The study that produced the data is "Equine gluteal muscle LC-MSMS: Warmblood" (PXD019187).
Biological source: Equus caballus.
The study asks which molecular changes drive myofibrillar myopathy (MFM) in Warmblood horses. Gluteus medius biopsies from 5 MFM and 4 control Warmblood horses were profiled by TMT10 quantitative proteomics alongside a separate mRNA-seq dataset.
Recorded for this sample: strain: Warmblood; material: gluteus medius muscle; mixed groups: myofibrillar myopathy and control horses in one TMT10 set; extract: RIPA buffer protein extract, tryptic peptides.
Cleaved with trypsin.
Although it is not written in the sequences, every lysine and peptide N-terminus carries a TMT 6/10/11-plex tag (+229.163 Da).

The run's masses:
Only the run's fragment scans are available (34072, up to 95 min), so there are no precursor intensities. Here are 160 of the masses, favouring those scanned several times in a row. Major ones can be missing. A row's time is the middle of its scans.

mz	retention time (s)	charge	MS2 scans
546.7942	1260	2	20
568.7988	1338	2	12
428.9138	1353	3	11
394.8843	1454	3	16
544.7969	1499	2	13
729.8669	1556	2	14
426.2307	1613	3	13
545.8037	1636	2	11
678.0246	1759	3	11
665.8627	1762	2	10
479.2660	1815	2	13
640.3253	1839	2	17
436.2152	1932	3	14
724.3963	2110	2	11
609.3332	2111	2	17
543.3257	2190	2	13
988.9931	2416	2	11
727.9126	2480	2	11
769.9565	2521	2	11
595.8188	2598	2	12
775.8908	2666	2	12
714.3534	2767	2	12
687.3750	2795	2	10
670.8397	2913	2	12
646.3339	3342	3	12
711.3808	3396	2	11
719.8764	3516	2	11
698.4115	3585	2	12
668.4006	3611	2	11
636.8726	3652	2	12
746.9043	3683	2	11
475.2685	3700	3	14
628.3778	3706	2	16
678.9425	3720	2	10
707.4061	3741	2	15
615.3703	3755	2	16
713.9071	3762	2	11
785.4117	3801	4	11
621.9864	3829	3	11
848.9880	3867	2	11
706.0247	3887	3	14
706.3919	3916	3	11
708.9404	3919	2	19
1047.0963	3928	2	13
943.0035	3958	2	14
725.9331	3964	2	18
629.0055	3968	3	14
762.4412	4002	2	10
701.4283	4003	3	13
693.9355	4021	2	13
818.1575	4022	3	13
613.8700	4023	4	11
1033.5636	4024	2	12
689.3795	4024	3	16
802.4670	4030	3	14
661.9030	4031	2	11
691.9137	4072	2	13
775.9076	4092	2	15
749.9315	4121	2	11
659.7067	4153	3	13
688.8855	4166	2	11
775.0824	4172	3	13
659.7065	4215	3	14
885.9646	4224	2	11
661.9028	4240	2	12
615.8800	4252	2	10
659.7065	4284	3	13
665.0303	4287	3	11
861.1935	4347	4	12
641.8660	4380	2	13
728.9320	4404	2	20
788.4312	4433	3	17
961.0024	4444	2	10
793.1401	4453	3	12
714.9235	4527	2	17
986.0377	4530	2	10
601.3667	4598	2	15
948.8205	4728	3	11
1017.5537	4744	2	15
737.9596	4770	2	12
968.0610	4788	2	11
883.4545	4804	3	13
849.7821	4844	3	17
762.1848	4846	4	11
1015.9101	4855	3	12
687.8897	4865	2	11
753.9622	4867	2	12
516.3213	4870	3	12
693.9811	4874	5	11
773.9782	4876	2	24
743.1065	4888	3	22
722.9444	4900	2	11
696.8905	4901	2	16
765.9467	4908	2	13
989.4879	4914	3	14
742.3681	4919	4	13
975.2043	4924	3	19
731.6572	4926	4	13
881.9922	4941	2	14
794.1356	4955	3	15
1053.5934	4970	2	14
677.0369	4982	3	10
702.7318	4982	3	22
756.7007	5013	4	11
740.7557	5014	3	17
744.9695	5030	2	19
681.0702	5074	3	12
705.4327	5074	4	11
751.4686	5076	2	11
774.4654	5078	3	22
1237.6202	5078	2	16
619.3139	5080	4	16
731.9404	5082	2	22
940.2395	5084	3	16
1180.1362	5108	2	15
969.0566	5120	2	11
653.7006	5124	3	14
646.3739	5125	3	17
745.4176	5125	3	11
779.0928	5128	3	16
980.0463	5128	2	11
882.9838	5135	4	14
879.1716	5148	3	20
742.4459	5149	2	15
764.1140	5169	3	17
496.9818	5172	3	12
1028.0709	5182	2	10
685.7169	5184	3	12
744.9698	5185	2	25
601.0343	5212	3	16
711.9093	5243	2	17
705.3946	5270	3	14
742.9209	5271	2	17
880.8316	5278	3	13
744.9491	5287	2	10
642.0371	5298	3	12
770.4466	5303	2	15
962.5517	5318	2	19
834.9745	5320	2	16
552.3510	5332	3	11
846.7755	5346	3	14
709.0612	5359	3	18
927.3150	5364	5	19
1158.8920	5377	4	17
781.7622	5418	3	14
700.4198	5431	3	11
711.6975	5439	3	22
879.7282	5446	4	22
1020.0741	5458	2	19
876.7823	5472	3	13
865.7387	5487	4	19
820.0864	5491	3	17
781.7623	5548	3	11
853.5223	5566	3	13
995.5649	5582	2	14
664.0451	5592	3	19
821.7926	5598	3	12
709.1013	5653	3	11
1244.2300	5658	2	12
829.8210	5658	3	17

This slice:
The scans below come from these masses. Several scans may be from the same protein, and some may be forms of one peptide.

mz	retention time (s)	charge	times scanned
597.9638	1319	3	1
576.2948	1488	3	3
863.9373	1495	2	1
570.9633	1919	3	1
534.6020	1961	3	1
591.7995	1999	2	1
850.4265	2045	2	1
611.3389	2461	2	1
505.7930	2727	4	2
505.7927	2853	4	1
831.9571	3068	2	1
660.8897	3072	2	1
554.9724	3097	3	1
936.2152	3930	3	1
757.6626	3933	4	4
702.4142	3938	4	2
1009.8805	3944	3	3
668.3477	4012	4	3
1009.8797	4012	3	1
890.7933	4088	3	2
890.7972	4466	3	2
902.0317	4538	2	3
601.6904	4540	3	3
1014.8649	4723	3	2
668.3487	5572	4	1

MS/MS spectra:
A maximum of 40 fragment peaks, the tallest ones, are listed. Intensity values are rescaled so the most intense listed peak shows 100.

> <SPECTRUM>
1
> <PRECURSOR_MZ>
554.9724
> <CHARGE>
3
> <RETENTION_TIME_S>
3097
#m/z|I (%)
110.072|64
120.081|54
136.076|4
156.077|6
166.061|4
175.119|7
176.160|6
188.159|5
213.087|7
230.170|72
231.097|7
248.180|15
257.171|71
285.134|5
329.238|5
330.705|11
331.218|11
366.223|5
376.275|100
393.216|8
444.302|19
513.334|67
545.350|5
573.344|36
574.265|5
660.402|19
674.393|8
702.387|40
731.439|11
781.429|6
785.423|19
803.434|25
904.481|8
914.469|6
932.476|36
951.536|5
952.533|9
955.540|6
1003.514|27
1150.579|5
Interpretation: TLEETEAFHK
Certainty: confident
From: Myomesin-1 (MYOM1, A0A9L0SLX0)
Marked peaks: immonium H (110.072), immonium F (120.081), internal-ET-H2O (213.087), whole tag (230.170), internal-ET (231.097), y2++ (257.171), internal-FH (285.134), y3++ (330.705), b1 (331.218), y4++ (366.223), y1 (376.275), b2 (444.302), y2 (513.334), a3 (545.350), b3 (573.344), y3 (660.402), a4 (674.393), b4 (702.387), y4 (731.439), b5-H2O (785.423), b5 (803.434), a6 (904.481), b6-H2O (914.469), b6 (932.476), b7 (1003.514), b8 (1150.579)

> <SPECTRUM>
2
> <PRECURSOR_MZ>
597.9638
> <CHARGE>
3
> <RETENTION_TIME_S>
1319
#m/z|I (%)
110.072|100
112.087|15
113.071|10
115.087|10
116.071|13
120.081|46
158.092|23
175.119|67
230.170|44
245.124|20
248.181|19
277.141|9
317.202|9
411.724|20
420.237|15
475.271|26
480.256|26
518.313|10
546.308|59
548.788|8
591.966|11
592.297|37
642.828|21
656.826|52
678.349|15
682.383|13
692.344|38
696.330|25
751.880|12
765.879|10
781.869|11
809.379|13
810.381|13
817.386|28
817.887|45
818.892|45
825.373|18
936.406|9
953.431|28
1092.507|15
Interpretation: SSAAHRQESEAFSR
Certainty: confident
From: Myomesin-1 (MYOM1, A0A9L0SLX0)
Marked peaks: immonium H (110.072), immonium R-NH3 (112.087), immonium F (120.081), y1-NH3 (158.092), y1 (175.119), whole tag (230.170), y2-NH3 (245.124), b1 (317.202), b6-NH3++ (411.724), b6++ (420.237), b3 (475.271), y4 (480.256), a4 (518.313), b4 (546.308), b8++ (548.788), parent-H2O+++ (591.966), b10++ (656.826), b11++ (692.344), y6 (696.330), b12++ (765.879), y7 (825.373), y8-NH3 (936.406), y8 (953.431), y9-NH3 (1092.507)

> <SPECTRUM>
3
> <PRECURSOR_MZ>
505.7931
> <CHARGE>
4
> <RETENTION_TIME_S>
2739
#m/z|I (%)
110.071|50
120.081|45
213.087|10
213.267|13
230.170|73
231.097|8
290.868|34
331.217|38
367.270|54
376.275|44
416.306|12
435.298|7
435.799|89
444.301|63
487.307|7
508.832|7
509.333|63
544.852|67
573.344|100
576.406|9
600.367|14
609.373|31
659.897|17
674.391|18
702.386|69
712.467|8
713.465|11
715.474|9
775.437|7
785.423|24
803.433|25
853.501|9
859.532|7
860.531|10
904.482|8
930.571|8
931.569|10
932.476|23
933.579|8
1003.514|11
Compared with scan 1, this peptide measures about 357.25 Da heavier. Shared peaks include that scan's b1, b2, b3, b4, b5, b6, b7 and y1. Shifted by that mass, divided by the ion's charge: scan 1's y2++ to 435.799 (y3++ here), y3++ to 509.333 (y4++ here), y4++ to 544.852 (y5++ here).
Interpretation: TLEETEAFHKK
Certainty: confident
From: Myomesin-1 (MYOM1, A0A9L0SLX0)
Marked peaks: immonium H (110.071), immonium F (120.081), internal-ET-H2O (213.087), whole tag (230.170), internal-ET (231.097), y3+++ (290.868), b1 (331.217), y2++ (367.270), y1 (376.275), a2 (416.306), y3++ (435.799), b2 (444.301), y4++ (509.333), y5++ (544.852), b3 (573.344), y6-H2O++ (600.367), y6++ (609.373), y7++ (659.897), a4 (674.391), b4 (702.386), a5 (775.437), b5-H2O (785.423), b5 (803.433), a6 (904.482), b6 (932.476), b7 (1003.514)

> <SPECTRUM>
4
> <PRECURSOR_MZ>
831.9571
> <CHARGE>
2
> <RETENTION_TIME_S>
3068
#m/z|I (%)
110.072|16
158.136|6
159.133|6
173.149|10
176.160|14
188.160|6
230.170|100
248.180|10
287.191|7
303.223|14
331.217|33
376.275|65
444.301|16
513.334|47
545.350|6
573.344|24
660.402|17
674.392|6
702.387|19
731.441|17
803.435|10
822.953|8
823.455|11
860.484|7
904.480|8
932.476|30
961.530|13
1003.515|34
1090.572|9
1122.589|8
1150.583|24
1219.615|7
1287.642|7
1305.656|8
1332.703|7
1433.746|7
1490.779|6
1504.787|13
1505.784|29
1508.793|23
The same neutral mass as scan 1, in a different charge state and at about the same time. Recurring here: that scan's b5, b6, b7, b8, y1, y2, y3 and y4.
Interpretation: TLEETEAFHK
Certainty: confident
From: Myomesin-1 (MYOM1, A0A9L0SLX0)
Marked peaks: immonium H (110.072), whole tag (230.170), a1 (303.223), b1 (331.217), y1 (376.275), b2 (444.301), y2 (513.334), a3 (545.350), b3 (573.344), y3 (660.402), a4 (674.392), b4 (702.387), y4 (731.441), b5 (803.435), parent-H2O++ (822.953), parent-H2O++ iso1 (823.455), y5 (860.484), a6 (904.480), b6 (932.476), y6 (961.530), b7 (1003.515), y7 (1090.572), a8 (1122.589), b8 (1150.583), y8 (1219.615), b9 (1287.642), y9 (1332.703)

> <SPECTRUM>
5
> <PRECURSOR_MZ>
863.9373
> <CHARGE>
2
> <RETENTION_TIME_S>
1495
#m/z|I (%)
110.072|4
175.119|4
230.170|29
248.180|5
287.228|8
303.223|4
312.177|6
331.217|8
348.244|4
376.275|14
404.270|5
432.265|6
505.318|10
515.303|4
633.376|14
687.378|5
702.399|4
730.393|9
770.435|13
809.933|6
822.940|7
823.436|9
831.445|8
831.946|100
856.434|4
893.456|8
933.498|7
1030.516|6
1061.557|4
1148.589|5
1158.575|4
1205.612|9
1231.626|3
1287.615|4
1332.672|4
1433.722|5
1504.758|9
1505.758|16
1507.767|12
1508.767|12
Interpretation: TTM(+15.99)SQYHQEK
Certainty: confident
From: Myomesin-1 (MYOM1, A0A9L0SLX0)
Marked peaks: immonium H (110.072), whole tag (230.170), a1 (303.223), b1 (331.217), y1 (376.275), a2 (404.270), b2 (432.265), y2 (505.318), b3-CH4SO (515.303), y3 (633.376), b5-CH4SO (730.393), y4 (770.435), parent-CH4SO++ (831.946), b6-CH4SO (893.456), y5 (933.498), b7-CH4SO (1030.516), y6 (1061.557), y7 (1148.589), b8-CH4SO (1158.575), y8-CH4SO (1231.626), b9-CH4SO (1287.615), y9-CH4SO (1332.672)

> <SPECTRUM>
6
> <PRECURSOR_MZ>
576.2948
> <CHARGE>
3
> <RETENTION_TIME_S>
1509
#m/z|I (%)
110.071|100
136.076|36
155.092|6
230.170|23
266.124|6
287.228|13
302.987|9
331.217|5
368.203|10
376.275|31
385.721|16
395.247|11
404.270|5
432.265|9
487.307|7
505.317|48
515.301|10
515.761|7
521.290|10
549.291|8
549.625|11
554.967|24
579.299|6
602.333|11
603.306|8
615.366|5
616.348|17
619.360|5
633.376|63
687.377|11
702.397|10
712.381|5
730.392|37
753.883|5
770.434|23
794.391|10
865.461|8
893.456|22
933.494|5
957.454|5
The same neutral mass as scan 5, in a different charge state and at about the same time. Shared peaks include that scan's b1, b2, y1, y2, y3, y4 and y5.
Interpretation: TTM(+15.99)SQYHQEK
Certainty: confident
From: Myomesin-1 (MYOM1, A0A9L0SLX0)
Marked peaks: immonium H (110.071), immonium Y (136.076), whole tag (230.170), internal-HQ (266.124), b1 (331.217), y1 (376.275), y4++ (385.721), a2 (404.270), b2 (432.265), y2-H2O (487.307), y2 (505.317), b3-CH4SO (515.301), parent-CH4SO+++ (554.967), b3 (579.299), b4-CH4SO (602.333), y3-H2O (615.366), y3-NH3 (616.348), y3 (633.376), b5-CH4SO (730.392), y4 (770.434), b5 (794.391), b6-CH4SO (893.456), y5 (933.494), b6 (957.454)

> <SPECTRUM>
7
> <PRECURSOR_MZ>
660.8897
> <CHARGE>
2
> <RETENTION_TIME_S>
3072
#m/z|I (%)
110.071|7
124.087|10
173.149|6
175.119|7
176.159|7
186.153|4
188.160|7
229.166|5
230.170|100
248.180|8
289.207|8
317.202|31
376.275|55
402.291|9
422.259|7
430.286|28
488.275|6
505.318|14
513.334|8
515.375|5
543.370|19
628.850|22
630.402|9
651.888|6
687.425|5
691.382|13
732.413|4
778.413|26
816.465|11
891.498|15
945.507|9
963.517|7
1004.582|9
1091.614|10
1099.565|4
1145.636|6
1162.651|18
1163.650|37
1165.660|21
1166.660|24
Interpretation: SLLSGEEK
Certainty: confident
From: Myomesin-1 (MYOM1, A0A9L0SLX0)
Marked peaks: whole tag (230.170), a1 (289.207), b1 (317.202), y1 (376.275), a2 (402.291), b2 (430.286), y2 (505.318), a3 (515.375), b3 (543.370), b4 (630.402), parent-H2O++ (651.888), b5 (687.425), y4 (691.382), y5 (778.413), b6 (816.465), y6 (891.498), b7 (945.507), y7 (1004.582)

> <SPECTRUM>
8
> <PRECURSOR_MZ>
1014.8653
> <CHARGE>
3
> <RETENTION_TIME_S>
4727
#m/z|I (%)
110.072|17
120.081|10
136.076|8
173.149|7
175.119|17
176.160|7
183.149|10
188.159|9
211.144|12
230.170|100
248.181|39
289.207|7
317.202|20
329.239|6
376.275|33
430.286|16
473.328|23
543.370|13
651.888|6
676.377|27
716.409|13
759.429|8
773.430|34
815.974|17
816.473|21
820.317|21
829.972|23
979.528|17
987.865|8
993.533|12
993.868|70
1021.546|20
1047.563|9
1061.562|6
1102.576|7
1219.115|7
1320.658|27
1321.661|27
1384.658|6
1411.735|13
Compared with scan 7, this peptide measures about 1721.81 Da heavier. Shared peaks include that scan's b1, b2, b3 and b6.
Interpretation: SLLSGEEKENLPSDYM(+15.99)VPIFSGR
Certainty: confident
From: Myomesin-1 (MYOM1, A0A9L0SLX0)
Marked peaks: immonium F (120.081), immonium Y (136.076), y1 (175.119), whole tag (230.170), a1 (289.207), b1 (317.202), b2 (430.286), b3 (543.370), b8++ (651.888), y6 (676.377), b9++ (716.409), b10++ (773.430), b6 (816.473), b11++ (829.972), b14++ (979.528), parent-CH4SO+++ (993.533), y9-CH4SO (1021.546), y12-CH4SO (1320.658), y12-CH4SO iso1 (1321.661), y12 (1384.658)

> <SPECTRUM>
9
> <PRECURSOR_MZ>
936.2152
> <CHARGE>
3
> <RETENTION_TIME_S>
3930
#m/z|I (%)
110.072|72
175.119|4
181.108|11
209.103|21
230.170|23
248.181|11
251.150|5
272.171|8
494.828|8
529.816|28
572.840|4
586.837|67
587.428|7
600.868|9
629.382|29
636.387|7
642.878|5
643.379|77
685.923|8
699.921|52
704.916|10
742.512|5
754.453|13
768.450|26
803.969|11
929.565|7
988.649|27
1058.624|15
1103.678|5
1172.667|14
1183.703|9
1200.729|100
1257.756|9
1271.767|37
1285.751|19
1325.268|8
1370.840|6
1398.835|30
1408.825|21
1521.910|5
Interpretation: KLNEDNLLHAPDFVIKPR
Certainty: confident
From: Myomesin-1 (MYOM1, A0A9L0SLX0)
Marked peaks: immonium H (110.072), y1 (175.119), internal-HA-CO (181.108), internal-HA (209.103), whole tag (230.170), internal-LH (251.150), y2 (272.171), y6++ (494.828), b5++ (529.816), b6++ (586.837), b1 (587.428), y8++ (600.868), y9++ (636.387), b7++ (643.379), b8++ (699.921), y10++ (704.916), y4 (742.512), b9++ (768.450), b10++ (803.969), internal-PDFVIK (929.565), y6 (988.649), b5 (1058.624), y7 (1103.678), b6 (1172.667), y8-NH3 (1183.703), y8 (1200.729), a7 (1257.756), y9 (1271.767), b7 (1285.751), a8 (1370.840), b8 (1398.835), y10 (1408.825), y11 (1521.910)

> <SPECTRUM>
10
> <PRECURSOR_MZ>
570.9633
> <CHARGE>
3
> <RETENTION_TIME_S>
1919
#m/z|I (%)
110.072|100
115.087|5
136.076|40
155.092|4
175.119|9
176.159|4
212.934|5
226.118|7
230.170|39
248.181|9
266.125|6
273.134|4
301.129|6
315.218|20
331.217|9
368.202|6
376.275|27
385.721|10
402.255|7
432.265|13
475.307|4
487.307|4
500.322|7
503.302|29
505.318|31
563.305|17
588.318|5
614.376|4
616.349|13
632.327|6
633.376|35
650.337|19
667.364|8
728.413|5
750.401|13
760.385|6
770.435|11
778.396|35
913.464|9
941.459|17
Compared with scan 5, the neutral mass is about 15.99 Da lighter. The peaks in common include that scan's b1, b2, y1, y2, y3 and y4.
Interpretation: TTMSQYHQEK
Certainty: confident
From: Myomesin-1 (MYOM1, A0A9L0SLX0)
Marked peaks: immonium H (110.072), immonium Y (136.076), whole tag (230.170), internal-HQ (266.125), internal-YH-CO (273.134), internal-YH (301.129), b1 (331.217), y1 (376.275), y4++ (385.721), b2 (432.265), y2-H2O (487.307), y2 (505.318), b3 (563.305), y3-NH3 (616.349), b4-H2O (632.327), y3 (633.376), b4 (650.337), a5 (750.401), b5-H2O (760.385), y4 (770.435), b5 (778.396), a6 (913.464), b6 (941.459)

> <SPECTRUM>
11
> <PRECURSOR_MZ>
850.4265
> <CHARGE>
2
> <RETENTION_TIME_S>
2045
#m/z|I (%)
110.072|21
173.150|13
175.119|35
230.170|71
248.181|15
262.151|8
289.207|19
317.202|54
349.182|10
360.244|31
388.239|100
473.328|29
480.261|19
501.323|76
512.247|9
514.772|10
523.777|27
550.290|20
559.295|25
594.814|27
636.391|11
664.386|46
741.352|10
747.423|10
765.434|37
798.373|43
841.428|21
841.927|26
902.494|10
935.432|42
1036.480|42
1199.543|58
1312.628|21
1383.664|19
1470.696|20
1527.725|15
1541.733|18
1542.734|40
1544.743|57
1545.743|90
Interpretation: SAIYTHGSAAYSSR
Certainty: confident
From: Myomesin-1 (MYOM1, A0A9L0SLX0)
Marked peaks: immonium H (110.072), y1 (175.119), whole tag (230.170), y2 (262.151), a1 (289.207), b1 (317.202), y3 (349.182), a2 (360.244), b2 (388.239), a3 (473.328), b7++ (480.261), b3 (501.323), y4 (512.247), b8-H2O++ (514.772), b8++ (523.777), b9-H2O++ (550.290), b9++ (559.295), b10++ (594.814), a4 (636.391), b4 (664.386), y7 (741.352), b5-H2O (747.423), b5 (765.434), y8 (798.373), parent-H2O++ (841.428), parent-NH3++ (841.927), b6 (902.494), y9 (935.432), y10 (1036.480), y11 (1199.543), y12 (1312.628), y13 (1383.664)

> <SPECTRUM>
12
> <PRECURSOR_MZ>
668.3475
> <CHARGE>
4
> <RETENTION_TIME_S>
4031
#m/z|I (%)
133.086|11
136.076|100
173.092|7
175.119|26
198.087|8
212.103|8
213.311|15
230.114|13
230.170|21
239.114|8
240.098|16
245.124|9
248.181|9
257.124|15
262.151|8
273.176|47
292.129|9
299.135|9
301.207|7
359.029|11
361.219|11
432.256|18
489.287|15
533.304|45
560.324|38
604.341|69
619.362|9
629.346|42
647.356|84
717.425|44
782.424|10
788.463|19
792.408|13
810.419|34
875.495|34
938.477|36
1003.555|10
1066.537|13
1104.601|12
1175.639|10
Interpretation: ATSASYQQQTSLATQSALATAVSR
Certainty: confident
From: Myomesin-1 (MYOM1, A0A9L0SLX0)
Marked peaks: immonium Y (136.076), internal-AT (173.092), y1 (175.119), internal-QT-H2O (212.103), internal-QT (230.114), whole tag (230.170), y2-NH3 (245.124), internal-QQ (257.124), y2 (262.151), internal-YQ (292.129), b1 (301.207), y3 (361.219), y4 (432.256), b3 (489.287), y5 (533.304), b4 (560.324), y6 (604.341), a5 (619.362), b5-H2O (629.346), b5 (647.356), y7 (717.425), a6 (782.424), y8 (788.463), b6-H2O (792.408), b6 (810.419), y9 (875.495), b7 (938.477), y10 (1003.555), b8 (1066.537), y11 (1104.601), y12 (1175.639)

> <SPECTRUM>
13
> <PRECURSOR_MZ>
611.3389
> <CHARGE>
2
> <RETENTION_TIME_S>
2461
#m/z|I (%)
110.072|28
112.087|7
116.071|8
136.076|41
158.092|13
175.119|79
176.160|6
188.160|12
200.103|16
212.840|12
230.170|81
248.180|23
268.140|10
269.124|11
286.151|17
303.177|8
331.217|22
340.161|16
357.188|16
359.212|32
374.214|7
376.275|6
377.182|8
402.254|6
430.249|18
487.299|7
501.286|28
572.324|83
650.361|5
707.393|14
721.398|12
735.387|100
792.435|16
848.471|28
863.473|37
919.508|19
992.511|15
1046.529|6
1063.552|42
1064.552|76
Interpretation: EAAAYIAQR
Certainty: confident
From: Myomesin-1 (MYOM1, A0A9L0SLX0)
Marked peaks: immonium R-NH3 (112.087), immonium Y (136.076), y1-NH3 (158.092), y1 (175.119), internal-AQ (200.103), whole tag (230.170), y2-NH3 (286.151), y2 (303.177), a1 (331.217), y3-NH3 (357.188), b1 (359.212), y3 (374.214), internal-AAAY (377.182), a2 (402.254), b2 (430.249), y4 (487.299), b3 (501.286), b4 (572.324), y5 (650.361), a5 (707.393), y6 (721.398), b5 (735.387), y7 (792.435), b6 (848.471), y8 (863.473), b7 (919.508)

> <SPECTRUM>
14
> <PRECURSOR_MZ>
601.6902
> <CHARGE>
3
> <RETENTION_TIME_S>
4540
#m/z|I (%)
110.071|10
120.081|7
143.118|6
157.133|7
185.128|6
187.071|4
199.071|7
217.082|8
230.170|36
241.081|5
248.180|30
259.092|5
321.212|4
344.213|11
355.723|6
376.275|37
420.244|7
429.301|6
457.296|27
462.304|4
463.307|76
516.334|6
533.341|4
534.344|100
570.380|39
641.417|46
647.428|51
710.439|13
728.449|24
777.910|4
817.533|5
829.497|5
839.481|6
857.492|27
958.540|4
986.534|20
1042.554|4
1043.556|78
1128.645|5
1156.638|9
Interpretation: NLLASEEGIIASK
Certainty: confident
From: Myomesin-1 (MYOM1, A0A9L0SLX0)
Marked peaks: internal-LA-CO (157.133), internal-LA (185.128), internal-EG (187.071), internal-SE-H2O (199.071), internal-SE (217.082), whole tag (230.170), internal-EE-H2O (241.081), internal-EE (259.092), b1 (344.213), y1 (376.275), a2 (429.301), b2 (457.296), y2 (463.307), y3-H2O (516.334), y3 (534.344), b3 (570.380), b4 (641.417), y4 (647.428), b5-H2O (710.439), b5 (728.449), y6 (817.533), a6 (829.497), b6-H2O (839.481), b6 (857.492), a7 (958.540), b7 (986.534), b8 (1043.556), a9 (1128.645), b9 (1156.638)

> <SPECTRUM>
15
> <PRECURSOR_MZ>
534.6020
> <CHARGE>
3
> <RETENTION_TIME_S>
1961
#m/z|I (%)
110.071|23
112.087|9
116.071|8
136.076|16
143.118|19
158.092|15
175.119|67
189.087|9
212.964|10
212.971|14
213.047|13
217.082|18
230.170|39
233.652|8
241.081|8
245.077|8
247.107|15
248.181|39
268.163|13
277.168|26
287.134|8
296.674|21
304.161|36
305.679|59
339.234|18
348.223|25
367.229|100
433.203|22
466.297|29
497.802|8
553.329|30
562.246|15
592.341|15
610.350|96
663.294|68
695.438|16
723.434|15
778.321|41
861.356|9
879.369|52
Interpretation: HVSGITDTEEER
Certainty: confident
From: Myomesin-1 (MYOM1, A0A9L0SLX0)
Marked peaks: immonium H (110.071), immonium R-NH3 (112.087), y1-NH3 (158.092), y1 (175.119), internal-TD-CO (189.087), internal-TD (217.082), whole tag (230.170), b2++ (233.652), b3-H2O++ (268.163), b3++ (277.168), y2-NH3 (287.134), b4-H2O++ (296.674), y2 (304.161), b4++ (305.679), a1 (339.234), b1 (367.229), y3 (433.203), b2 (466.297), b3 (553.329), y4 (562.246), b4-H2O (592.341), b4 (610.350), y5 (663.294), a5 (695.438), b5 (723.434), y6 (778.321), y7-H2O (861.356), y7 (879.369)

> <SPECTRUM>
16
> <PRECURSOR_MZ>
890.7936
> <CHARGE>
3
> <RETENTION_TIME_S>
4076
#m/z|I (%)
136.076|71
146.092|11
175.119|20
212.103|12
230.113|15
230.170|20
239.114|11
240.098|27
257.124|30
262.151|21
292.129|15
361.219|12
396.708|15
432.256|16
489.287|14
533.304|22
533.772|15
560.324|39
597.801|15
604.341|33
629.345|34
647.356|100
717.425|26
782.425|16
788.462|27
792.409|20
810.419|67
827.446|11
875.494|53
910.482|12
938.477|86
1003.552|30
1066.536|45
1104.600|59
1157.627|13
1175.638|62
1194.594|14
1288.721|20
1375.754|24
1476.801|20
The same neutral mass as scan 12, in a different charge state. Recurring here: scan 12's y5, y6, y7, y8, y9, y10, y11 and y12.
Interpretation: ATSASYQQQTSLATQSALATAVSR
Certainty: confident
From: Myomesin-1 (MYOM1, A0A9L0SLX0)
Marked peaks: immonium Y (136.076), y1 (175.119), internal-QT-H2O (212.103), internal-QT (230.113), whole tag (230.170), internal-QQ (257.124), y2 (262.151), internal-YQ (292.129), y3 (361.219), y4 (432.256), b3 (489.287), y5 (533.304), b4 (560.324), y6 (604.341), b5-H2O (629.345), b5 (647.356), y7 (717.425), a6 (782.425), y8 (788.462), b6-H2O (792.409), b6 (810.419), y9 (875.494), a7 (910.482), b7 (938.477), y10 (1003.552), b8 (1066.536), y11 (1104.600), y12-H2O (1157.627), y12 (1175.638), b9 (1194.594), y13 (1288.721), y14 (1375.754), y15 (1476.801)

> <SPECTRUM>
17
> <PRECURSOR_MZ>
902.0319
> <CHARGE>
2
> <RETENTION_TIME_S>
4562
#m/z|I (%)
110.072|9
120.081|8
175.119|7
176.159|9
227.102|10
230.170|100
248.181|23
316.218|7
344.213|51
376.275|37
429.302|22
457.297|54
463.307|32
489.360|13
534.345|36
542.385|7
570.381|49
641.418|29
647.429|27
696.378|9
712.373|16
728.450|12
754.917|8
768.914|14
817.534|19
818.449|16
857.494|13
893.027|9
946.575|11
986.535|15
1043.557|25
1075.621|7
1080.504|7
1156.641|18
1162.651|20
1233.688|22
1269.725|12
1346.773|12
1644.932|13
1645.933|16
The same neutral mass as scan 14, in a different charge state and at about the same time. Recurring here: that scan's b7, b8, b9, y1, y2, y3, y4 and y6.
Interpretation: NLLASEEGIIASK
Certainty: confident
From: Myomesin-1 (MYOM1, A0A9L0SLX0)
Marked peaks: whole tag (230.170), a1 (316.218), b1 (344.213), y1 (376.275), a2 (429.302), b2 (457.297), y2 (463.307), y3 (534.345), a3 (542.385), b3 (570.381), b4 (641.418), y4 (647.429), b5 (728.450), y6 (817.534), b6 (857.494), parent-H2O++ (893.027), y7 (946.575), b7 (986.535), b8 (1043.557), y8 (1075.621), b9 (1156.641), y9 (1162.651), y10 (1233.688), b10 (1269.725), y11 (1346.773)

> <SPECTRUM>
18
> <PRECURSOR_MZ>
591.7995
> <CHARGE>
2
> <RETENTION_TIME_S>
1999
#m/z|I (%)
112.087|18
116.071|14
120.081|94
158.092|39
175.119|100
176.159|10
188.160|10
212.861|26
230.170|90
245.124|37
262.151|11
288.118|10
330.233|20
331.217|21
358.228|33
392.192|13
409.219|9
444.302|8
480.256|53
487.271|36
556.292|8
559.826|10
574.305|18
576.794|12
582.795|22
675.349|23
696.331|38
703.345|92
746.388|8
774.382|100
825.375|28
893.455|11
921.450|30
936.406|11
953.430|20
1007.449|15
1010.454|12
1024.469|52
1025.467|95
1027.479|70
Against scan 2, the neutral mass is about 609.29 Da lighter. Shared peaks include scan 2's y1, y4, y6 and y7.
Interpretation: QESEAFSR
Certainty: confident
From: Myomesin-1 (MYOM1, A0A9L0SLX0)
Marked peaks: immonium R-NH3 (112.087), immonium F (120.081), y1-NH3 (158.092), y1 (175.119), whole tag (230.170), y2-NH3 (245.124), y2 (262.151), internal-SEA (288.118), a1 (330.233), b1 (358.228), y3-NH3 (392.192), y3 (409.219), y4 (480.256), b2 (487.271), b3-H2O (556.292), b3 (574.305), parent-H2O++ (582.795), a4 (675.349), y6 (696.331), b4 (703.345), a5 (746.388), b5 (774.382), y7 (825.375), a6 (893.455), b6 (921.450)

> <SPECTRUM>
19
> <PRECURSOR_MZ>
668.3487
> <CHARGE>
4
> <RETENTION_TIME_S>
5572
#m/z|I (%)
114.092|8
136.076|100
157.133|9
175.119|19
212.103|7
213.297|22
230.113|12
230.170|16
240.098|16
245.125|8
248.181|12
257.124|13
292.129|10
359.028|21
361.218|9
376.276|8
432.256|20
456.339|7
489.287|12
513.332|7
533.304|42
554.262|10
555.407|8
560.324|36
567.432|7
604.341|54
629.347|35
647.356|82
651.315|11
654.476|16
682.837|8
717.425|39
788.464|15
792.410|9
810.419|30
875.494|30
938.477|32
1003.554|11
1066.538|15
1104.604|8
The same precursor as scan 12, but 26 min later. Shared peaks include that scan's y4, y5, y6, y7, y8, y9, y10 and y11.
Interpretation: ATSASYQQQTSLATQSALATAVSR
Certainty: confident
From: Myomesin-1 (MYOM1, A0A9L0SLX0)
Marked peaks: immonium Y (136.076), y1 (175.119), internal-QT-H2O (212.103), internal-QT (230.113), whole tag (230.170), y2-NH3 (245.125), internal-QQ (257.124), internal-YQ (292.129), y3 (361.218), y4 (432.256), b3 (489.287), y5 (533.304), b4 (560.324), y6 (604.341), b5-H2O (629.347), b5 (647.356), y7 (717.425), y8 (788.464), b6-H2O (792.410), b6 (810.419), y9 (875.494), b7 (938.477), y10 (1003.554), b8 (1066.538), y11 (1104.604)

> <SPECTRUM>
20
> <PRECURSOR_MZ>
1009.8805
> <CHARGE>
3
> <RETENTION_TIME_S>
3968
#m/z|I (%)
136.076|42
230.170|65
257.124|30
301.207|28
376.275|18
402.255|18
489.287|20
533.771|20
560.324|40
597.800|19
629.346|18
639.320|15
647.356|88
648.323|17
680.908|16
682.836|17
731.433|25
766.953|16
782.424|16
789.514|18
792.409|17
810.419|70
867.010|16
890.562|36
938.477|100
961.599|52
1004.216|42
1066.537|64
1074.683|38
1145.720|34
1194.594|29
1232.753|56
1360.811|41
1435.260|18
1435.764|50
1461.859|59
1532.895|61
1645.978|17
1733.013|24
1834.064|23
Compared with scan 19, this peptide measures about 357.25 Da heavier. Shared peaks include scan 19's b3, b4, b5, b6, b7 and b8. Moved by the same mass: that scan's y4 to 789.514 (y5 here), y5 to 890.562 (y6 here), y6 to 961.599 (y7 here), y7 to 1074.683 (y8 here), y8 to 1145.720 (y9 here).
Interpretation: ATSASYQQQTSLATQSALATAVSRK
Certainty: confident
From: Myomesin-1 (MYOM1, A0A9L0SLX0)
Marked peaks: immonium Y (136.076), whole tag (230.170), internal-QQ (257.124), b1 (301.207), y1 (376.275), b2 (402.255), b3 (489.287), b4 (560.324), b5-H2O (629.346), b5 (647.356), y11++ (680.908), y12++ (731.433), y13++ (766.953), a6 (782.424), y5 (789.514), b6-H2O (792.409), b6 (810.419), y15++ (867.010), y6 (890.562), b7 (938.477), y7 (961.599), parent-NH3+++ (1004.216), b8 (1066.537), y8 (1074.683), y9 (1145.720), b9 (1194.594), y10 (1232.753), y11 (1360.811), y12 (1461.859), y13 (1532.895), y14 (1645.978), y15 (1733.013), y16 (1834.064)

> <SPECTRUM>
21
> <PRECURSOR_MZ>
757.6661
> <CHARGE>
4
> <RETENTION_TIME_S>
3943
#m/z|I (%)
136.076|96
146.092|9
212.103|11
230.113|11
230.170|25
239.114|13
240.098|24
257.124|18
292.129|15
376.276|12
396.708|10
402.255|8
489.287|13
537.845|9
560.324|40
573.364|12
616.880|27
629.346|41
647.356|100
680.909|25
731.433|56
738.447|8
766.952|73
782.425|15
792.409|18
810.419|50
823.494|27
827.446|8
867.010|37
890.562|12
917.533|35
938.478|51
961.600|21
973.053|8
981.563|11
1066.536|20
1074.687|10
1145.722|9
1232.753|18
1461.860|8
The same neutral mass as scan 20, at another charge and at about the same time. Recurring here: that scan's y8, y9, y10, y11++, y12, y12++, y13++ and y15++.
Interpretation: ATSASYQQQTSLATQSALATAVSRK
Certainty: confident
From: Myomesin-1 (MYOM1, A0A9L0SLX0)
Marked peaks: immonium Y (136.076), internal-QT-H2O (212.103), internal-QT (230.113), whole tag (230.170), internal-QQ (257.124), internal-YQ (292.129), y1 (376.276), b2 (402.255), b3 (489.287), y8++ (537.845), b4 (560.324), y9++ (573.364), y10++ (616.880), b5-H2O (629.346), b5 (647.356), y11++ (680.909), y12++ (731.433), y13++ (766.952), a6 (782.425), b6-H2O (792.409), b6 (810.419), y14++ (823.494), y15++ (867.010), y6 (890.562), y16++ (917.533), b7 (938.478), y7 (961.600), y17-NH3++ (973.053), y17++ (981.563), b8 (1066.536), y8 (1074.687), y9 (1145.722), y10 (1232.753), y12 (1461.860)

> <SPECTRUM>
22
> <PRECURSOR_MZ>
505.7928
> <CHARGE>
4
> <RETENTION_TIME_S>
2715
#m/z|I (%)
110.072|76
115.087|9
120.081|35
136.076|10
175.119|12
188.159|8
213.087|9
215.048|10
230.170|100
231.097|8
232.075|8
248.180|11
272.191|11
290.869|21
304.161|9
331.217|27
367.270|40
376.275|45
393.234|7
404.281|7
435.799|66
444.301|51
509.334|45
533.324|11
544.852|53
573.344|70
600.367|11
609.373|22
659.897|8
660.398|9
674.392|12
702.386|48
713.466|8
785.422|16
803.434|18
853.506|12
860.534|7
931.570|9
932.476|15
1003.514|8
Same precursor as scan 3 and at about the same time. The peaks in common include scan 3's y1, y2++, y3++, y3+++, y4++, y5++, y6++ and y7++.
Interpretation: TLEETEAFHKK
Certainty: confident
From: Myomesin-1 (MYOM1, A0A9L0SLX0)
Marked peaks: immonium H (110.072), immonium F (120.081), internal-ET-H2O (213.087), whole tag (230.170), internal-ET (231.097), y3+++ (290.869), b1 (331.217), y2++ (367.270), y1 (376.275), y3++ (435.799), b2 (444.301), y4++ (509.334), y5++ (544.852), b3 (573.344), y6-H2O++ (600.367), y6++ (609.373), y7++ (659.897), y7++ iso1 (660.398), a4 (674.392), b4 (702.386), b5-H2O (785.422), b5 (803.434), b6 (932.476), b7 (1003.514)

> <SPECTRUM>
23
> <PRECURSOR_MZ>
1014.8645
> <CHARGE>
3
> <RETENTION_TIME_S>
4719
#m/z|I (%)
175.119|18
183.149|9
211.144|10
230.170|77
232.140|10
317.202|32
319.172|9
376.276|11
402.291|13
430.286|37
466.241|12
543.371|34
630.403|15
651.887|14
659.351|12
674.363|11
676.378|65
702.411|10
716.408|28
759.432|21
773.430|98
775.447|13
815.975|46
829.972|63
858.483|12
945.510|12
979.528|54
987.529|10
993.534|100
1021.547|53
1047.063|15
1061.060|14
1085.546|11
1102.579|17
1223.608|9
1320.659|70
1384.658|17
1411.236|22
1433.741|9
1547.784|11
The same precursor as scan 8 and at about the same time. Shared peaks include scan 8's b8++, b9++, b10++, b11++, b14++, y1, y6 and y12.
Interpretation: SLLSGEEKENLPSDYM(+15.99)VPIFSGR
Certainty: confident
From: Myomesin-1 (MYOM1, A0A9L0SLX0)
Marked peaks: y1 (175.119), internal-LP-CO (183.149), internal-LP (211.144), whole tag (230.170), y2 (232.140), b1 (317.202), y3 (319.172), a2 (402.291), b2 (430.286), y4 (466.241), b3 (543.371), b4 (630.403), b8++ (651.887), y6-NH3 (659.351), y6 (676.378), b9++ (716.408), b10++ (773.430), y7 (775.447), b11++ (829.972), y8-CH4SO (858.483), b7 (945.510), b14++ (979.528), parent-CH4SO+++ (993.534), y9-CH4SO (1021.547), b15++ (1061.060), y9 (1085.546), y11-CH4SO (1223.608), y12-CH4SO (1320.659), y12 (1384.658), y13-CH4SO (1433.741), y14-CH4SO (1547.784)

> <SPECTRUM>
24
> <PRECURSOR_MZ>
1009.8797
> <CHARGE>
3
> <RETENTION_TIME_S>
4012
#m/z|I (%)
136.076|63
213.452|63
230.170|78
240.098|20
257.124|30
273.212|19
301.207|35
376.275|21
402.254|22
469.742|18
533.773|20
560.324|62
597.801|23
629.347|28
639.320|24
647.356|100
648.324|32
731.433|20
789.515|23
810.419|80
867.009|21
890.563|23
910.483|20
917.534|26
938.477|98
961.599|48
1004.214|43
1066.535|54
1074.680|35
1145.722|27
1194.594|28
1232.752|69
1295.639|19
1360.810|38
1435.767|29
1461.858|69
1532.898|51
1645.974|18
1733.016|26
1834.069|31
The same precursor as scan 20. Shared peaks include scan 20's y11, y12, y12++, y13, y14, y15, y15++ and y16.
Interpretation: ATSASYQQQTSLATQSALATAVSRK
Certainty: confident
From: Myomesin-1 (MYOM1, A0A9L0SLX0)
Marked peaks: immonium Y (136.076), whole tag (230.170), internal-QQ (257.124), a1 (273.212), b1 (301.207), y1 (376.275), b2 (402.254), b4 (560.324), b5-H2O (629.347), b5 (647.356), y12++ (731.433), y5 (789.515), b6 (810.419), y15++ (867.009), y6 (890.563), a7 (910.483), y16++ (917.534), b7 (938.477), y7 (961.599), parent-NH3+++ (1004.214), b8 (1066.535), y8 (1074.680), y9 (1145.722), b9 (1194.594), y10 (1232.752), b10 (1295.639), y11 (1360.810), y12 (1461.858), y13 (1532.898), y14 (1645.974), y15 (1733.016), y16 (1834.069)

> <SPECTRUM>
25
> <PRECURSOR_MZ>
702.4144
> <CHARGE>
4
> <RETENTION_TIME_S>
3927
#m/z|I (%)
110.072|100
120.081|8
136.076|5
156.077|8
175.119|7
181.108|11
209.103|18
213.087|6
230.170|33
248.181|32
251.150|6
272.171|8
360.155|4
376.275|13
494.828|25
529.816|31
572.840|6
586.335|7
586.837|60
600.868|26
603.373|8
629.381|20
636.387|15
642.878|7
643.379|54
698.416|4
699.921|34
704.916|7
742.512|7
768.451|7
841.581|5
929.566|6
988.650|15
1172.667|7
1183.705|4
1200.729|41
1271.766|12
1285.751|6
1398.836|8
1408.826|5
Same neutral mass as scan 9, at another charge and at about the same time. The peaks in common include scan 9's y6, y6++, y8, y8++, y9, y9++, y10 and y10++.
Interpretation: KLNEDNLLHAPDFVIKPR
Certainty: confident
From: Myomesin-1 (MYOM1, A0A9L0SLX0)
Marked peaks: immonium H (110.072), immonium F (120.081), y1 (175.119), internal-HA-CO (181.108), internal-HA (209.103), internal-PD (213.087), whole tag (230.170), internal-LH (251.150), y2 (272.171), internal-PDF (360.155), y6++ (494.828), b5++ (529.816), b6++ (586.837), y8++ (600.868), y9++ (636.387), b7++ (643.379), b8++ (699.921), y10++ (704.916), y4 (742.512), b9++ (768.451), y5 (841.581), internal-PDFVIK (929.566), y6 (988.650), b6 (1172.667), y8-NH3 (1183.705), y8 (1200.729), y9 (1271.766), b7 (1285.751), b8 (1398.836), y10 (1408.826)

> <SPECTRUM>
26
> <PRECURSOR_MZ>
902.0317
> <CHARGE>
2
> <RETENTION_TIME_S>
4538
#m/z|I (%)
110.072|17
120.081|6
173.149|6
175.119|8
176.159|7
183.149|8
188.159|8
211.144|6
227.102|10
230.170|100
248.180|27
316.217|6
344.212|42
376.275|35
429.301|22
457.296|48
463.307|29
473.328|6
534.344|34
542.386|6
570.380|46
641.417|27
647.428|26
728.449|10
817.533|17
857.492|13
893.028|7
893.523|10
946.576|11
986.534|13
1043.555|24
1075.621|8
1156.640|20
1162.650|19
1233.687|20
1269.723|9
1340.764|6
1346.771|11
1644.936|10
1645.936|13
Same neutral mass as scan 14, at another charge and at about the same time. Shared peaks include that scan's b7, b8, b9, y1, y2, y3, y4 and y6.
Interpretation: NLLASEEGIIASK
Certainty: confident
From: Myomesin-1 (MYOM1, A0A9L0SLX0)
Marked peaks: whole tag (230.170), a1 (316.217), b1 (344.212), y1 (376.275), a2 (429.301), b2 (457.296), y2 (463.307), y3 (534.344), a3 (542.386), b3 (570.380), b4 (641.417), y4 (647.428), b5 (728.449), y6 (817.533), b6 (857.492), parent-H2O++ (893.028), parent-NH3++ (893.523), y7 (946.576), b7 (986.534), b8 (1043.555), y8 (1075.621), b9 (1156.640), y9 (1162.650), y10 (1233.687), b10 (1269.723), b11 (1340.764), y11 (1346.771)

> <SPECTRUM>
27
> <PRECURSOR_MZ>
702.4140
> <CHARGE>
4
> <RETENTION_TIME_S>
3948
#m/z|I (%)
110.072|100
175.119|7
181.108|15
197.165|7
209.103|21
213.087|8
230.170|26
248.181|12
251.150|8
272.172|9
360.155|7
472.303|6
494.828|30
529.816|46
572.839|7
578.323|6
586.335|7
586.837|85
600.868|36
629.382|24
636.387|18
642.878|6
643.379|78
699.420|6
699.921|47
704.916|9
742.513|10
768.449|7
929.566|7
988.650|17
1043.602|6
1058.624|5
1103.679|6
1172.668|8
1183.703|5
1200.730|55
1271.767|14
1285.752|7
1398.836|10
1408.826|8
Same precursor as scan 25 and at about the same time. Recurring here: that scan's y6, y6++, y8, y8++, y9, y9++, y10 and y10++.
Interpretation: KLNEDNLLHAPDFVIKPR
Certainty: confident
From: Myomesin-1 (MYOM1, A0A9L0SLX0)
Marked peaks: immonium H (110.072), y1 (175.119), internal-HA-CO (181.108), internal-HA (209.103), internal-PD (213.087), whole tag (230.170), internal-LH (251.150), y2 (272.172), internal-PDF (360.155), b4++ (472.303), y6++ (494.828), b5++ (529.816), b6-NH3++ (578.323), b6++ (586.837), y8++ (600.868), y9++ (636.387), b7++ (643.379), b8++ (699.921), y10++ (704.916), y4 (742.513), b9++ (768.449), internal-PDFVIK (929.566), y6 (988.650), b5 (1058.624), y7 (1103.679), b6 (1172.668), y8-NH3 (1183.703), y8 (1200.730), y9 (1271.767), b7 (1285.752), b8 (1398.836), y10 (1408.826)

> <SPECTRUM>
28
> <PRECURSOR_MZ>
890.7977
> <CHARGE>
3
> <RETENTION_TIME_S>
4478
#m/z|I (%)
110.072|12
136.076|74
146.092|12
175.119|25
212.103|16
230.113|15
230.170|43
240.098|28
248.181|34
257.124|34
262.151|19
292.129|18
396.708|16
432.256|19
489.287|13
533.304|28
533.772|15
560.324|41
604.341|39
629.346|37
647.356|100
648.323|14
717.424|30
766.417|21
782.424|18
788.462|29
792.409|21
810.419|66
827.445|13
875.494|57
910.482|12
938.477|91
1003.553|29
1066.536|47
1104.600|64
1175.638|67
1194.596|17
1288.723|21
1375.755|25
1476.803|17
The same neutral mass as scan 19, at another charge, but 18 min earlier. The peaks in common include scan 19's y4, y5, y6, y7, y8, y9, y10 and y11.
Interpretation: ATSASYQQQTSLATQSALATAVSR
Certainty: confident
From: Myomesin-1 (MYOM1, A0A9L0SLX0)
Marked peaks: immonium Y (136.076), y1 (175.119), internal-QT-H2O (212.103), internal-QT (230.113), whole tag (230.170), internal-QQ (257.124), y2 (262.151), internal-YQ (292.129), y4 (432.256), b3 (489.287), y5 (533.304), b4 (560.324), y6 (604.341), b5-H2O (629.346), b5 (647.356), y7 (717.424), a6 (782.424), y8 (788.462), b6-H2O (792.409), b6 (810.419), y9 (875.494), a7 (910.482), b7 (938.477), y10 (1003.553), b8 (1066.536), y11 (1104.600), y12 (1175.638), b9 (1194.596), y13 (1288.723), y14 (1375.755), y15 (1476.803)

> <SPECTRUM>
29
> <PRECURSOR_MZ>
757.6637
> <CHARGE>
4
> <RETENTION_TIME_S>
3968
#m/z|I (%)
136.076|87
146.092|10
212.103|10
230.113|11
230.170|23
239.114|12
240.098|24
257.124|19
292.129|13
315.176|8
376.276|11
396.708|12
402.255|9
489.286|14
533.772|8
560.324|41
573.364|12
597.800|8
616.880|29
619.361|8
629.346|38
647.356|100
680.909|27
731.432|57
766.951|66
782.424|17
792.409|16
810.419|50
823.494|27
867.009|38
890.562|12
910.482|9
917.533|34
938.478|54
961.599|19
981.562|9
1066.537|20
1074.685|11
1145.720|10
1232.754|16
Same neutral mass as scan 20, in a different charge state and at about the same time. Shared peaks include that scan's y7, y8, y9, y10, y11++, y12++, y13++ and y15++.
Interpretation: ATSASYQQQTSLATQSALATAVSRK
Certainty: confident
From: Myomesin-1 (MYOM1, A0A9L0SLX0)
Marked peaks: immonium Y (136.076), internal-QT-H2O (212.103), internal-QT (230.113), whole tag (230.170), internal-QQ (257.124), internal-YQ (292.129), y1 (376.276), b2 (402.255), b3 (489.286), b4 (560.324), y9++ (573.364), y10++ (616.880), a5 (619.361), b5-H2O (629.346), b5 (647.356), y11++ (680.909), y12++ (731.432), y13++ (766.951), a6 (782.424), b6-H2O (792.409), b6 (810.419), y14++ (823.494), y15++ (867.009), y6 (890.562), a7 (910.482), y16++ (917.533), b7 (938.478), y7 (961.599), y17++ (981.562), b8 (1066.537), y8 (1074.685), y9 (1145.720), y10 (1232.754)

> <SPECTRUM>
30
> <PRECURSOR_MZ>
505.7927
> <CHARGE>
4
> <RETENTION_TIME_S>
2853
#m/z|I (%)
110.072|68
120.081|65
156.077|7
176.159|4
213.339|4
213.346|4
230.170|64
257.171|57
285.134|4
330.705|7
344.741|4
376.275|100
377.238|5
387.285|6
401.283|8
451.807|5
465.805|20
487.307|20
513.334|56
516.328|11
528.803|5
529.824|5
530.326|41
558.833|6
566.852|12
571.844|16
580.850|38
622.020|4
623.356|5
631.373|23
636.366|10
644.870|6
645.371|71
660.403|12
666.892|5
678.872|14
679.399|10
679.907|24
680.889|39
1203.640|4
Compared with scan 4, the neutral mass is about 357.24 Da heavier. The peaks in common include that scan's y1, y2 and y3.
Interpretation: KTLEETEAFHK
Certainty: confident
From: Myomesin-1 (MYOM1, A0A9L0SLX0)
Marked peaks: immonium H (110.072), immonium F (120.081), whole tag (230.170), y2++ (257.171), internal-FH (285.134), y3++ (330.705), b2++ (344.741), y1 (376.275), b3++ (401.283), b4++ (465.805), y2 (513.334), b5++ (530.326), b6-H2O++ (571.844), b6++ (580.850), b7-H2O++ (636.366), b7++ (645.371), y3 (660.403), b8++ (680.889)

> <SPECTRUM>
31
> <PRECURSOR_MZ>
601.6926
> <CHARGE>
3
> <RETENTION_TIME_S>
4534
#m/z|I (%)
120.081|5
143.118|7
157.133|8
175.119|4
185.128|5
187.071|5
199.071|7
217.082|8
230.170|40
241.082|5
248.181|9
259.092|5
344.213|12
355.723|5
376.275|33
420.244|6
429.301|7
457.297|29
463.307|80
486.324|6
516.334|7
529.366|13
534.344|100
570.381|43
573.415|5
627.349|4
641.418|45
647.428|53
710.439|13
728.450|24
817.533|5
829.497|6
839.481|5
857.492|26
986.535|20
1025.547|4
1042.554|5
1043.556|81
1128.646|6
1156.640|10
Same neutral mass as scan 17, in a different charge state and at about the same time. The peaks in common include scan 17's b7, b8, b9, y1, y2, y3, y4 and y6.
Interpretation: NLLASEEGIIASK
Certainty: confident
From: Myomesin-1 (MYOM1, A0A9L0SLX0)
Marked peaks: internal-LA-CO (157.133), internal-LA (185.128), internal-EG (187.071), internal-SE-H2O (199.071), internal-SE (217.082), whole tag (230.170), internal-EE-H2O (241.082), internal-EE (259.092), b1 (344.213), y1 (376.275), a2 (429.301), b2 (457.297), y2 (463.307), y3-H2O (516.334), y3 (534.344), b3 (570.381), b4 (641.418), y4 (647.428), b5-H2O (710.439), b5 (728.450), y6 (817.533), a6 (829.497), b6-H2O (839.481), b6 (857.492), b7 (986.535), b8-H2O (1025.547), b8 (1043.556), a9 (1128.646), b9 (1156.640)

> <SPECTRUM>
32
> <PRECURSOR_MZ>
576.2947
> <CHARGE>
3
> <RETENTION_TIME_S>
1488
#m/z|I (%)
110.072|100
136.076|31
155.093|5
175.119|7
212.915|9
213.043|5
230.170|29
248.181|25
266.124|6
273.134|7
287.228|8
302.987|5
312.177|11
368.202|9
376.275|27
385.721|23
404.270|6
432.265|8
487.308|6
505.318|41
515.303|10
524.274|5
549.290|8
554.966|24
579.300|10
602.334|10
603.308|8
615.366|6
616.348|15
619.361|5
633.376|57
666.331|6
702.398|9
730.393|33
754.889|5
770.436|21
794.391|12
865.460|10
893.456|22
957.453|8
The same precursor as scan 6 and at about the same time. The peaks in common include that scan's b3, b5, b6, y1, y2, y3, y4 and y4++.
Interpretation: TTM(+15.99)SQYHQEK
Certainty: confident
From: Myomesin-1 (MYOM1, A0A9L0SLX0)
Marked peaks: immonium H (110.072), immonium Y (136.076), whole tag (230.170), internal-HQ (266.124), y1 (376.275), y4++ (385.721), a2 (404.270), b2 (432.265), y2-H2O (487.308), y2 (505.318), b3-CH4SO (515.303), parent-CH4SO+++ (554.966), b3 (579.300), b4-CH4SO (602.334), y3-H2O (615.366), y3-NH3 (616.348), y3 (633.376), b4 (666.331), b5-CH4SO (730.393), y4 (770.436), b5 (794.391), b6-CH4SO (893.456), b6 (957.453)

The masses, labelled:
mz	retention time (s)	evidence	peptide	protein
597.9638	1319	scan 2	SSAAHRQESEAFSR	MYOM1
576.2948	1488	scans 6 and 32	TTM(+15.99)SQYHQEK	MYOM1
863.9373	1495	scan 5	TTM(+15.99)SQYHQEK	MYOM1
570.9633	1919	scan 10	TTMSQYHQEK	MYOM1
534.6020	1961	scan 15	HVSGITDTEEER	MYOM1
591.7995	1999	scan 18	QESEAFSR	MYOM1
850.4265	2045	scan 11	SAIYTHGSAAYSSR	MYOM1
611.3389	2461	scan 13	EAAAYIAQR	MYOM1
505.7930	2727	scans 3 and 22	TLEETEAFHKK	MYOM1
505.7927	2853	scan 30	KTLEETEAFHK	MYOM1
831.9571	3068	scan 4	TLEETEAFHK	MYOM1
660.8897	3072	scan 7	SLLSGEEK	MYOM1
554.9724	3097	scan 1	TLEETEAFHK	MYOM1
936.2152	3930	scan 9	KLNEDNLLHAPDFVIKPR	MYOM1
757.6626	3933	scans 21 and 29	ATSASYQQQTSLATQSALATAVSRK	MYOM1
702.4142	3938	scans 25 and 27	KLNEDNLLHAPDFVIKPR	MYOM1
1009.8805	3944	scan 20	ATSASYQQQTSLATQSALATAVSRK	MYOM1
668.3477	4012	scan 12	ATSASYQQQTSLATQSALATAVSR	MYOM1
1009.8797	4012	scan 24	ATSASYQQQTSLATQSALATAVSRK	MYOM1
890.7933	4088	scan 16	ATSASYQQQTSLATQSALATAVSR	MYOM1
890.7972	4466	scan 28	ATSASYQQQTSLATQSALATAVSR	MYOM1
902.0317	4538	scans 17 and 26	NLLASEEGIIASK	MYOM1
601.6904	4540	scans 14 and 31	NLLASEEGIIASK	MYOM1
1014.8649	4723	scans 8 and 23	SLLSGEEKENLPSDYM(+15.99)VPIFSGR	MYOM1
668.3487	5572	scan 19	ATSASYQQQTSLATQSALATAVSR	MYOM1

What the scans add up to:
- Scans 1, 2, 3, 4, 5, 6, 7, 8, 9, 10, 11, 12, 13, 14, 15, 16, 17, 18, 19, 20, 21, 22, 23, 24, 25, 26, 27, 28, 29, 30, 31 and 32: 15 peptides of Myomesin-1 (MYOM1, A0A9L0SLX0). These scans cover residues 24-33, 36-88, 125-147, 150-161, 164-185 and 265-293 of its 1693 residues.